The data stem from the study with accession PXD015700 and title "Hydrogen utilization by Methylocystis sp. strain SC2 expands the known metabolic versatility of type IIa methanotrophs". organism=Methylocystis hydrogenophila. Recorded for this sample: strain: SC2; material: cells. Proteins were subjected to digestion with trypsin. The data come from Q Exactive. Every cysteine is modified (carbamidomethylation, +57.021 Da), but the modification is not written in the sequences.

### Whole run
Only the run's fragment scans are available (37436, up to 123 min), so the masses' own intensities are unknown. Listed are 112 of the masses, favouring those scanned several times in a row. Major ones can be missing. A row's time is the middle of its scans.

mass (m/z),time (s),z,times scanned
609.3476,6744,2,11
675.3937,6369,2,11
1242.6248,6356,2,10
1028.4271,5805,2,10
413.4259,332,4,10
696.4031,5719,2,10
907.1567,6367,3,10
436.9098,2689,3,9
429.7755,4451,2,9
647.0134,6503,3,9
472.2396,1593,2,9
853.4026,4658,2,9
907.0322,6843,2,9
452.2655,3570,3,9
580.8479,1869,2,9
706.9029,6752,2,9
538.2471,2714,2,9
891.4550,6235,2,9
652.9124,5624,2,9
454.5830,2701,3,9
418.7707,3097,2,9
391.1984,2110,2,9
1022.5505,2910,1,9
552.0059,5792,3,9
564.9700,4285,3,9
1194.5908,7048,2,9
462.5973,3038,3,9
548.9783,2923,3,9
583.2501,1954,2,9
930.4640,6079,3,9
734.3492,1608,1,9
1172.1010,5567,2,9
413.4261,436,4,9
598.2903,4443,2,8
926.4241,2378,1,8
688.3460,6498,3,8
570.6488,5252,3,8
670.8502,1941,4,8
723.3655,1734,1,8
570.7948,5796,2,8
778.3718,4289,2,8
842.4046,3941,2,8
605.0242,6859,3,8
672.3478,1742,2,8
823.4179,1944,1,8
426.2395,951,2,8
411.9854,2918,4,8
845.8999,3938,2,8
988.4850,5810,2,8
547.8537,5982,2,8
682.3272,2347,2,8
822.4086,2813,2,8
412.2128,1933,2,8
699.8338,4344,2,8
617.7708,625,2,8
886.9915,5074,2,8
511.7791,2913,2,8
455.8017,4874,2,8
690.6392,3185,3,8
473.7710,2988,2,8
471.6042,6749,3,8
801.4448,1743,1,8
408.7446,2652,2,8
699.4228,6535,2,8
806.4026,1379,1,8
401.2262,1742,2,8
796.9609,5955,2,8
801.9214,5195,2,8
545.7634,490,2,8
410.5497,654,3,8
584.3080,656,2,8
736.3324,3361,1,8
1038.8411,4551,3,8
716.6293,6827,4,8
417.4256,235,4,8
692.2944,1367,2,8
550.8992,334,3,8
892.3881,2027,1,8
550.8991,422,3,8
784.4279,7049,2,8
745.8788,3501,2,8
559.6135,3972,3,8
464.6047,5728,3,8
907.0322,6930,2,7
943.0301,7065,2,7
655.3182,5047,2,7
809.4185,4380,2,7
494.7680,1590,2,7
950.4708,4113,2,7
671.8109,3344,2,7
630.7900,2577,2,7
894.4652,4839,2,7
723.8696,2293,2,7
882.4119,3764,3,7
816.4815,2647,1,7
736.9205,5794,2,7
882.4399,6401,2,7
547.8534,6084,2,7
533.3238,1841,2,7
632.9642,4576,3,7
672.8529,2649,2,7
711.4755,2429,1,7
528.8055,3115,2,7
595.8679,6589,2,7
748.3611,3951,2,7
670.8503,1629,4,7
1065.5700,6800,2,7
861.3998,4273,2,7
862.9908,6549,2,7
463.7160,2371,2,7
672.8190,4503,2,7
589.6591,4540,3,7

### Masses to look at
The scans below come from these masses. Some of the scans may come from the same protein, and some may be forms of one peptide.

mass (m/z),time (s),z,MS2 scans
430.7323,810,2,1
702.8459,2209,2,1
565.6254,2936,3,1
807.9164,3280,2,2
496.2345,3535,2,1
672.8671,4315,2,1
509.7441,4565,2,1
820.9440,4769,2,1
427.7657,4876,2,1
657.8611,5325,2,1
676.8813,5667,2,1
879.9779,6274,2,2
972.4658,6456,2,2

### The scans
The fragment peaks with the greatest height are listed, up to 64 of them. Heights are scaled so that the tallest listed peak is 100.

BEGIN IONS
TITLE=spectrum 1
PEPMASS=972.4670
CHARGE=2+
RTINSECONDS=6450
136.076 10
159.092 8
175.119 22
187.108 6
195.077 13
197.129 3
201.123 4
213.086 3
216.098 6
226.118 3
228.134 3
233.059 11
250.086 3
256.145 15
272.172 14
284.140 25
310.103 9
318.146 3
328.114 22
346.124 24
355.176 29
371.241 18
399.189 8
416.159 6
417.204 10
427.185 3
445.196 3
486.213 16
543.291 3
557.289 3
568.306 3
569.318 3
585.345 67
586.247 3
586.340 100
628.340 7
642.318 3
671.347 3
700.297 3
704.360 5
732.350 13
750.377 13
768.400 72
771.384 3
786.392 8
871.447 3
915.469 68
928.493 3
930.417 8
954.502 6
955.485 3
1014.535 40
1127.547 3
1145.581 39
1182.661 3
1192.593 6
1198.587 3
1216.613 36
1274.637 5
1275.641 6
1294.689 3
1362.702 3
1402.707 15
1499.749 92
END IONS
Interpretation: ETDVPWAMVFPGAGDVPR 0.99
Fragment annotation: 1499.75 is y14 | 768.40 is y8 | 915.47 is y9 | 1014.54 is y10 | 1145.58 is y11 | 1216.61 is y12 | 355.18 is PWA internal | 284.14 is PW internal | 346.12 is b3 | 328.11 is b3-H2O | 175.12 is y1 | 371.24 is y3 | 256.15 is PW-CO internal | 272.17 is y2 | 750.38 is y14++ | 732.35 is PWAMVF internal | 159.09 is immonium W | 671.35 is y7 | 543.29 is y5 | 427.19 is b4-H2O | 213.09 is b2-H2O | 197.13 is VP internal | 445.20 is b4 | 226.12 is PGA internal

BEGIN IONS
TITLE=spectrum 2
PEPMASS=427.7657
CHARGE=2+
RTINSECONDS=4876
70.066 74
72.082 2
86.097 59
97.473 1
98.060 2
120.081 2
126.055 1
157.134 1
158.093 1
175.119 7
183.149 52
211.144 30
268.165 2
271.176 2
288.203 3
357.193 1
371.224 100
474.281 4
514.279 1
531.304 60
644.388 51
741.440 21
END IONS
Interpretation: IPLLGWR 0.35; alternatively LPLLGWR 0.35; alternatively anything else 0.30
Fragment annotation (best match): 371.22 is y6++ | 70.07 is immonium P | 531.30 is y4 | 86.10 is immonium L/I | 183.15 is a2 | 644.39 is y5 | 211.14 is b2 | 741.44 is y6 | 175.12 is y1 | 514.28 is y4-NH3 | 357.19 is LGW internal | 158.09 is y1-NH3

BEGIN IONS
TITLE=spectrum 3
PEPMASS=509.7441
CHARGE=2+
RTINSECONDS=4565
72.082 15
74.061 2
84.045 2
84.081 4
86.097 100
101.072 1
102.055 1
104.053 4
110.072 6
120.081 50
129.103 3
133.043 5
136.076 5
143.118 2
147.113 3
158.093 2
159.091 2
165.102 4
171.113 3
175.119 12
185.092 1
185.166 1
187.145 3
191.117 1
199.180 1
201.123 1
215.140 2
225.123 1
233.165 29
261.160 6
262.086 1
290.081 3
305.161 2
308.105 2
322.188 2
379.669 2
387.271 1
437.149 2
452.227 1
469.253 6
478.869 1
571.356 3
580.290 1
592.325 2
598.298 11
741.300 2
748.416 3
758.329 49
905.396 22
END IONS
Interpretation: IFCEFFR 0.99
Fragment annotation: 86.10 is immonium L/I | 120.08 is immonium F | 758.33 is y5 | 233.17 is a2 | 905.40 is y6 | 175.12 is y1 | 598.30 is y4 | 469.25 is y3 | 261.16 is b2 | 133.04 is immonium C(cam) | 290.08 is CE internal | 305.16 is y2-NH3 | 84.05 is immonium E-H2O | 437.15 is FCE internal | 322.19 is y2 | 308.11 is FC internal | 379.67 is y5++ | 741.30 is y5-NH3 | 158.09 is y1-NH3 | 262.09 is CE-CO internal | 102.06 is immonium E | 580.29 is y4-H2O | 452.23 is y3-NH3

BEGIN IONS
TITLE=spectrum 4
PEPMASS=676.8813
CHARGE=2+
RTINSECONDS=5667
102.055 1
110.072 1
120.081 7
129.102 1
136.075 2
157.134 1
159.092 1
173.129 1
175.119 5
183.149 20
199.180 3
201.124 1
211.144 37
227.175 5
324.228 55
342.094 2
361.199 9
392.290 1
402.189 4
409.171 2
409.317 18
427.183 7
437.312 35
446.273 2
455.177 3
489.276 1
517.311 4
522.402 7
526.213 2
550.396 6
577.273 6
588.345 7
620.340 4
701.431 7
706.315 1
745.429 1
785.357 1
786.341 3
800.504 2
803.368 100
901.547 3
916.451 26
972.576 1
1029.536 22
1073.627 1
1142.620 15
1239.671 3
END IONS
Interpretation: LPLLIPESEWR 0.99
Fragment annotation: 803.37 is y6 | 324.23 is b3 | 211.14 is b2 | 437.31 is b4 | 916.45 is y7 | 1029.54 is y8 | 183.15 is a2 | 409.32 is a4 | 1142.62 is y9 | 361.20 is y2 | 522.40 is a5 | 550.40 is b5 | 577.27 is y4 | 175.12 is y1 | 227.18 is LL internal | 620.34 is y10++ | 402.19 is y6++ | 1239.67 is y10 | 786.34 is y6-NH3 | 199.18 is LL-CO internal | 706.32 is y5 | 785.36 is y6-H2O | 102.06 is immonium E | 159.09 is immonium W

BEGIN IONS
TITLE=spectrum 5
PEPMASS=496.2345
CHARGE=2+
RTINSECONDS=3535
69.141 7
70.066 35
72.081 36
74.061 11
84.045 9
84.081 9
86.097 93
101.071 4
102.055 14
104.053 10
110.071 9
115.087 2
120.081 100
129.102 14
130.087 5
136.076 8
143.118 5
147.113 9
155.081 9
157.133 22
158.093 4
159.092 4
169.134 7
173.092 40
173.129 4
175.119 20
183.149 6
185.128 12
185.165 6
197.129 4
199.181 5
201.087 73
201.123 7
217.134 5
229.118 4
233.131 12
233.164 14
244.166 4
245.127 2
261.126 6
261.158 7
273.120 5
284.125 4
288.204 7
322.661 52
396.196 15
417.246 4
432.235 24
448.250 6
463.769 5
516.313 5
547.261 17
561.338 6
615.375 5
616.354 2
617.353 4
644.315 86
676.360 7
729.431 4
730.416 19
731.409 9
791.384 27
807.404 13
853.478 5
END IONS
Interpretation: AEFPDAWR 0.99
Fragment annotation: 120.08 is immonium F | 644.32 is y5 | 201.09 is b2 | 322.66 is y5++ | 173.09 is a2 | 70.07 is immonium P | 791.38 is y6 | 432.24 is y3 | 175.12 is y1 | 547.26 is y4 | 396.20 is y6++ | 102.06 is immonium E | 84.05 is immonium E-H2O | 217.13 is FP-CO internal | 284.13 is PDA internal | 159.09 is immonium W | 158.09 is y1-NH3 | 245.13 is FP internal

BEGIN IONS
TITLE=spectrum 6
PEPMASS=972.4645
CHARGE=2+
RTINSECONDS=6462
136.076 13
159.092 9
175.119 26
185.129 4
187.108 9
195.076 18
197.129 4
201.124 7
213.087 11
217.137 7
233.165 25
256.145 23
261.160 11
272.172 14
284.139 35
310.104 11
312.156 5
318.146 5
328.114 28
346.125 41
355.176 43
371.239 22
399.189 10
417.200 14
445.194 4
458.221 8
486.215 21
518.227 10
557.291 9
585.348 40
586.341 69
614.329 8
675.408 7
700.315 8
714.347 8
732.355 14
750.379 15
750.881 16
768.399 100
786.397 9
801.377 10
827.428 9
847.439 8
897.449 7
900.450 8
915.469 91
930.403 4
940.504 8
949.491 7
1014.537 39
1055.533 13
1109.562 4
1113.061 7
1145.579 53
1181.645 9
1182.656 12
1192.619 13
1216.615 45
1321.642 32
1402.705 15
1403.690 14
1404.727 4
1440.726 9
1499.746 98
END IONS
Same precursor as scan 1 and at about the same time. The peaks in common include that scan's y3, y8, y9, y10, y11, y12, y14 and y14++.
Interpretation: ETDVPWAMVFPGAGDVPR 0.99
Fragment annotation: 768.40 is y8 | 1499.75 is y14 | 915.47 is y9 | 1145.58 is y11 | 1216.62 is y12 | 355.18 is PWA internal | 346.13 is b3 | 1014.54 is y10 | 284.14 is PW internal | 328.11 is b3-H2O | 175.12 is y1 | 256.15 is PW-CO internal | 371.24 is y3 | 486.22 is PWAM internal | 750.88 is y14++ iso1 | 750.38 is y14++ | 1402.71 is y13 | 272.17 is y2 | 417.20 is a4 | 732.36 is PWAMVF internal | 213.09 is b2-H2O | 159.09 is immonium W | 614.33 is y6 | 312.16 is DVP internal | 445.19 is b4 | 930.40 is b8 | 197.13 is VP internal

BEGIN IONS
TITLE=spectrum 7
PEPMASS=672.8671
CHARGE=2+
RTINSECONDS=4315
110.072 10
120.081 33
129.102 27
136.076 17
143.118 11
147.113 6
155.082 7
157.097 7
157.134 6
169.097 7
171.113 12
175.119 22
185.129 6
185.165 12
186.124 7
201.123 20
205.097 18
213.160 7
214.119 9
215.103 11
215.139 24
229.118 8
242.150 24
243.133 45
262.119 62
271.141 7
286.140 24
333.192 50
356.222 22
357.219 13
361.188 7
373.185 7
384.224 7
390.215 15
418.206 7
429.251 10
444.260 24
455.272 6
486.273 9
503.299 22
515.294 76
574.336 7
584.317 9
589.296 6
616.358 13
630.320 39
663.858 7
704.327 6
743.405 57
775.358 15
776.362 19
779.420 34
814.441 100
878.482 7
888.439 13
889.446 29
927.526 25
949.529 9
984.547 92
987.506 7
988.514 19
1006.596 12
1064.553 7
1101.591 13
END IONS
Interpretation: FGGVGLALDAPATR 0.99
Fragment annotation: 814.44 is y8 | 984.55 is y10 | 515.29 is y5 | 262.12 is b3 | 743.41 is y7 | 333.19 is a4 | 630.32 is y6 | 120.08 is immonium F | 129.10 is GV-CO internal | 927.53 is y9 | 242.15 is GLA internal | 444.26 is y4 | 175.12 is y1 | 201.12 is LD-CO internal | 205.10 is b2 | 390.22 is a5 | 171.11 is GL internal | 143.12 is GL-CO internal | 584.32 is b7-H2O | 214.12 is GGV internal | 229.12 is LD internal | 271.14 is GGVG internal | 418.21 is b5 | 157.10 is GV internal | 169.10 is AP internal | 663.86 is precursor-H2O++ | 361.19 is b4 | 185.13 is LA internal | 157.13 is LA-CO internal
Probably mixed in: IEIVLADDAVER, 2+, precursor 671.86. Ions: 243.13 is b2 | 589.30 is y5 | 775.36 is y7 | 888.44 is y8 | 987.51 is y9

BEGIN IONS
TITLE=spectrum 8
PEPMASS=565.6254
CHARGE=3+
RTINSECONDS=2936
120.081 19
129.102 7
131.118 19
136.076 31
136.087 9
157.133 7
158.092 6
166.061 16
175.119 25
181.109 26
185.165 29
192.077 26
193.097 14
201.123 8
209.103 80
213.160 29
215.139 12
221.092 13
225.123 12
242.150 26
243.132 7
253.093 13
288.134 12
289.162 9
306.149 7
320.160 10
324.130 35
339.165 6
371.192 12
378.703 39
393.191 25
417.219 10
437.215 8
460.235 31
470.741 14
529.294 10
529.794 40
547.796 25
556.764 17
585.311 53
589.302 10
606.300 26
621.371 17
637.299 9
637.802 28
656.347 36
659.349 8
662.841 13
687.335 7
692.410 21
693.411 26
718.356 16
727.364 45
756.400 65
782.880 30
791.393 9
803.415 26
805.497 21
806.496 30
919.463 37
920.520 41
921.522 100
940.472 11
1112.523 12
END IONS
Interpretation: IQEIVGDHFAPAQGGR 0.99
Fragment annotation: 585.31 is y6 | 727.36 is y14++ | 656.35 is y7 | 782.88 is y15-NH3++ | 242.15 is b2 | 606.30 is y12++ | 803.42 is y8 | 175.12 is y1 | 120.08 is immonium F | 556.76 is y11++ | 718.36 is y14-H2O++ | 470.74 is y9++ | 662.84 is y13++ | 371.19 is b3 | 1112.52 is y11 | 225.12 is b2-NH3 | 940.47 is y9 | 320.16 is y7-NH3++ | 417.22 is y4 | 791.39 is y15++ | 289.16 is y3 | 158.09 is y1-NH3

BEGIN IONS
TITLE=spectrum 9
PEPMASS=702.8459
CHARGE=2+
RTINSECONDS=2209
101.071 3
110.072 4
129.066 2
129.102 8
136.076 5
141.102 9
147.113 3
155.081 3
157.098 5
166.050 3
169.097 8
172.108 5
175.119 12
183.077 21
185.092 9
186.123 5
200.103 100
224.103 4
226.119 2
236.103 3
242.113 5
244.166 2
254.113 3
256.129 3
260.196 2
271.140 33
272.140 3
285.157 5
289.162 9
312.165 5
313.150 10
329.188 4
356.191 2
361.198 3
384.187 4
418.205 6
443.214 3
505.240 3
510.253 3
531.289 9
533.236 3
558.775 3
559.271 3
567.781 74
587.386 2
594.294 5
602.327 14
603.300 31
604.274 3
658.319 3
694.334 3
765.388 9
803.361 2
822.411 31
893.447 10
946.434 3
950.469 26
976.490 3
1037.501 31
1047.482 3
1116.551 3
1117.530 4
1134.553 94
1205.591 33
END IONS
Interpretation: AQAPSGAGYALENR 0.99
Fragment annotation: 200.10 is b2 | 1134.55 is y11 | 567.78 is y11++ | 1205.59 is y12 | 271.14 is b3 | 603.30 is y12++ | 822.41 is y7 | 1037.50 is y10 | 950.47 is y9 | 183.08 is b2-NH3 | 602.33 is y5 | 175.12 is y1 | 893.45 is y8 | 313.15 is APSG internal | 141.10 is AP-CO internal | 765.39 is y6 | 289.16 is y2 | 531.29 is y4 | 185.09 is PS internal | 169.10 is AP internal | 418.21 is y3 | 136.08 is immonium Y | 172.11 is a2 | 157.10 is PS-CO internal | 594.29 is y12-H2O++ | 242.11 is PSG internal | 384.19 is QAPS internal | 224.10 is PSG-H2O internal | 1117.53 is y11-NH3 | 256.13 is APS internal | 101.07 is immonium Q | 559.27 is y11-NH3++ | 658.32 is y13-H2O++ | 558.78 is y11-H2O++ | 533.24 is PSGAGY internal | 254.11 is b3-NH3 | 694.33 is precursor-NH3++ | 510.25 is y10-H2O++ | 803.36 is b9 | 129.07 is GA internal

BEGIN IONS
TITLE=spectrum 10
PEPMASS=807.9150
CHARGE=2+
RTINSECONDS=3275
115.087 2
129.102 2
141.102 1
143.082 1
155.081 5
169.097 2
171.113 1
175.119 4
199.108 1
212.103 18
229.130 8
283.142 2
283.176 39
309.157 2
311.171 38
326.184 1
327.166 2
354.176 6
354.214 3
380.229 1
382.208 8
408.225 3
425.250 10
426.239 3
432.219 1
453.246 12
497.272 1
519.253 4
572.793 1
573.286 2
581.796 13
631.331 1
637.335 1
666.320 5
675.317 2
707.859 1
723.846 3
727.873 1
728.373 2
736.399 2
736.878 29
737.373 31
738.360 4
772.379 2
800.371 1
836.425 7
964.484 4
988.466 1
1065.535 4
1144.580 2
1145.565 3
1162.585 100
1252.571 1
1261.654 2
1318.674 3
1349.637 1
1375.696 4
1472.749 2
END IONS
Interpretation: unknown

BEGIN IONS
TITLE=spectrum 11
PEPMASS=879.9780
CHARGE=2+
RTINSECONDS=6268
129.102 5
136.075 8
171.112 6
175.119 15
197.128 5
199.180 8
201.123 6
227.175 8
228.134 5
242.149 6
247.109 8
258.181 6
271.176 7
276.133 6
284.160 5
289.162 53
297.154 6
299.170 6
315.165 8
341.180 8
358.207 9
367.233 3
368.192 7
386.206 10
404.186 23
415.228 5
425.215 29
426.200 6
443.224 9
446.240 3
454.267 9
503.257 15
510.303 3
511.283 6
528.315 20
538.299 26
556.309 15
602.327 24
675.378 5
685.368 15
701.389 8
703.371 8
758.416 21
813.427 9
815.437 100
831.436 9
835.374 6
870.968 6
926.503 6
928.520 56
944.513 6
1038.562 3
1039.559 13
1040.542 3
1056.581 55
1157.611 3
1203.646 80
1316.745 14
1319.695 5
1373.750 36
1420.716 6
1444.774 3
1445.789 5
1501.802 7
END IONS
Interpretation: SGLGAGLFQLGGVVVDGGR 0.99
Fragment annotation: 815.44 is y9 | 1203.65 is y12 | 928.52 is y10 | 1056.58 is y11 | 289.16 is y3 | 1373.75 is y14 | 425.22 is b6-H2O | 538.30 is b7-H2O | 602.33 is y6 | 404.19 is y4 | 758.42 is y8 | 528.32 is a7 | 503.26 is y5 | 556.31 is b7 | 175.12 is y1 | 685.37 is b8-H2O | 1316.75 is y13 | 1039.56 is y11-NH3 | 386.21 is b5 | 358.21 is a5 | 443.22 is b6 | 813.43 is b9-H2O | 831.44 is b9 | 701.39 is y7 | 703.37 is b8 | 315.17 is b4 | 368.19 is b5-H2O | 1501.80 is y16 | 276.13 is FQ internal | 870.97 is precursor-H2O++ | 171.11 is GL internal | 944.51 is b10 | 299.17 is QLG internal | 297.15 is b4-H2O | 242.15 is QL internal | 926.50 is b10-H2O | 675.38 is a8 | 415.23 is a6 | 1445.79 is y15 iso1 | 228.13 is GLG internal | 1040.54 is b12-H2O | 1444.77 is y15 | 446.24 is GLFQ internal | 1038.56 is y11-H2O

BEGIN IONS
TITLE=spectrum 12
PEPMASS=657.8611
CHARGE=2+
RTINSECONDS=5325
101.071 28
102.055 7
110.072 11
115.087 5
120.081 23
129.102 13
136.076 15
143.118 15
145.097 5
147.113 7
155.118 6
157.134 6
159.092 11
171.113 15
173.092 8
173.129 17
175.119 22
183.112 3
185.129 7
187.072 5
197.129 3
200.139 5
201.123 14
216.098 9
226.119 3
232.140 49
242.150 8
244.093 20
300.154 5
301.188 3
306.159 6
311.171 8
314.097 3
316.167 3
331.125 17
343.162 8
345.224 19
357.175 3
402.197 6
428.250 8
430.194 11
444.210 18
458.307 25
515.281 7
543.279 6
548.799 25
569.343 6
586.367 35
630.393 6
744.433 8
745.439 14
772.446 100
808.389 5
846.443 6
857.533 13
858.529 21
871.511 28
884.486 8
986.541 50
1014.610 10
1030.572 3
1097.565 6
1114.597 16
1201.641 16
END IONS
Interpretation: LSQDVWQLIGR 0.99
Fragment annotation: 772.45 is y6 | 986.54 is y8 | 232.14 is y2 | 586.37 is y5 | 871.51 is y7 | 101.07 is immonium Q | 458.31 is y4 | 548.80 is y9-H2O++ | 175.12 is y1 | 244.09 is QD internal | 345.22 is y3 | 444.21 is b4 | 173.13 is a2 | 331.13 is SQD internal | 1201.64 is y10 | 1114.60 is y9 | 143.12 is IG-CO internal | 171.11 is IG internal | 201.12 is b2 | 430.19 is SQDV internal | 159.09 is immonium W | 216.10 is SQ internal | 343.16 is QDV internal | 242.15 is QL internal | 311.17 is b3-H2O | 515.28 is a5 | 569.34 is y5-NH3 | 543.28 is b5 | 1097.57 is y9-NH3 | 301.19 is a3 | 183.11 is b2-H2O

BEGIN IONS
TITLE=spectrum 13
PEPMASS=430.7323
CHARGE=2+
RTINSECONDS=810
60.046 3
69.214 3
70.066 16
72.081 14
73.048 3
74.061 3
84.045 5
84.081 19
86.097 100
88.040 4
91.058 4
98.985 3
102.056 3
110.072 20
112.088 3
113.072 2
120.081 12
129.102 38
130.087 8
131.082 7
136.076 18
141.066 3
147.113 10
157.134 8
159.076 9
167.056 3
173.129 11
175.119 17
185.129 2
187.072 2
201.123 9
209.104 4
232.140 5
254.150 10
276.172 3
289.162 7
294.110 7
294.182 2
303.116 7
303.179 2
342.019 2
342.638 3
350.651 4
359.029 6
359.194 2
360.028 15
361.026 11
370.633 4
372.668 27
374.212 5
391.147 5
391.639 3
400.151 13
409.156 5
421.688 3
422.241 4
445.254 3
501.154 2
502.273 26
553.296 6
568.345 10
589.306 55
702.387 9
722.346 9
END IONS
Interpretation: ASISGAAQR 0.50; alternatively ASLSGAAQR 0.50
Fragment annotation (best match): 86.10 is immonium L/I | 589.31 is y6 | 502.27 is y5 | 175.12 is y1 | 254.15 is b3-H2O | 159.08 is b2 | 702.39 is y7 | 131.08 is a2 | 84.05 is immonium Q-NH3 | 374.21 is y3 | 445.25 is y4 | 112.09 is immonium R-NH3 | 141.07 is b2-H2O | 60.05 is immonium S | 303.18 is y2 | 359.19 is b4

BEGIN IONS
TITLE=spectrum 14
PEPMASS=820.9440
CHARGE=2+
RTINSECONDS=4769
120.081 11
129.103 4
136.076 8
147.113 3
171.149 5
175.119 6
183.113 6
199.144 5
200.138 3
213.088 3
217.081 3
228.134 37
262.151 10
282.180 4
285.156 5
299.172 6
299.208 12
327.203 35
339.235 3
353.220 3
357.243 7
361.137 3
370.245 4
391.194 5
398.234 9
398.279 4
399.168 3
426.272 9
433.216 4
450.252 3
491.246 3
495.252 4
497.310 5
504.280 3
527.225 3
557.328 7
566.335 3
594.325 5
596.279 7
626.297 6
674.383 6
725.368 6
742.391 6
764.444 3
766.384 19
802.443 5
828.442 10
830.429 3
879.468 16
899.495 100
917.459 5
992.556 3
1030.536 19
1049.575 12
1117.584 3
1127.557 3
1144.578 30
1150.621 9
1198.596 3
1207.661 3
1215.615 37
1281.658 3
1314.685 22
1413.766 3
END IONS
Interpretation: GAVVVANMPGAGLIESR 0.99
Fragment annotation: 899.50 is y9 | 1215.62 is y12 | 228.13 is b3 | 327.20 is b4 | 1144.58 is y11 | 1314.69 is y13 | 1030.54 is y10 | 299.21 is a4 | 262.15 is y2 | 426.27 is b5 | 299.17 is GAGL internal | 742.39 is b8 | 674.38 is y6 | 175.12 is y1 | 725.37 is b8-NH3 | 802.44 is y8 | 199.14 is VV internal | 594.33 is b7-NH3 | 171.15 is VV-CO internal | 285.16 is VAN internal | 391.19 is y3 | 497.31 is b6 | 398.28 is a5 | 504.28 is y4 | 450.25 is y9++ | 200.14 is a3 | 1198.60 is y12-NH3 | 217.08 is ES internal | 1127.56 is y11-NH3

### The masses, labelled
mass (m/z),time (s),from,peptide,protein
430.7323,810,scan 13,ASISGAAQR (I or L uncertain),Circularly permuted type 2 ATP-grasp protein (A0ABX6EMB2)
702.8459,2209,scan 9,AQAPSGAGYALENR,Circularly permuted type 2 ATP-grasp protein (A0ABX6EMB2)
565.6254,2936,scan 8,IQEIVGDHFAPAQGGR,GHMP kinase (A0A3G8M114)
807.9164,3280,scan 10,unassigned,-
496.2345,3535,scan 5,AEFPDAWR,GHMP kinase (A0A3G8M114)
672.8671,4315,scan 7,FGGVGLALDAPATR,GHMP kinase (A0A3G8M114)
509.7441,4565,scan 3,IFCEFFR,lgt
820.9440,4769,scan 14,GAVVVANMPGAGLIESR,a variant or close relative of Circularly permuted type 2 ATP-grasp protein (A0ABX6EMB2)
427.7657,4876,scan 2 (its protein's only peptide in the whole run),IPLLGWR (only a guess),"TrbL/VirB6 plasmid conjugal transfer protein (A0A9W6GZ27), if the peptide is right (rests on one peptide)"
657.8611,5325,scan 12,LSQDVWQLIGR,Circularly permuted type 2 ATP-grasp protein (A0ABX6EMB2)
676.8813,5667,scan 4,LPLLIPESEWR,Circularly permuted type 2 ATP-grasp protein (A0ABX6EMB2)
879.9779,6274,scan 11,SGLGAGLFQLGGVVVDGGR,GHMP kinase (A0A3G8M114)
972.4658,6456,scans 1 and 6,ETDVPWAMVFPGAGDVPR,lgt

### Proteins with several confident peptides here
- Scans 1, 3 and 6: 2 peptides of Phosphatidylglycerol--prolipoprotein diacylglyceryl transferase (lgt, A0A3G8M779, Methylocystis rosea). These scans cover residues 162-179 and 226-232 of its 274 residues.
- Scans 4, 9, 12, 13 and 14: 5 peptides of Circularly permuted type 2 ATP-grasp protein (F7D13_13610, A0ABX6EMB2, Methylocystis rosea) or of its close relatives.
- Scans 5, 7, 8 and 11: 4 peptides of GHMP kinase (EHO51_01955, A0A3G8M114, Methylocystis rosea). These scans cover residues 28-41, 128-146, 159-166 and 228-243 of its 322 residues.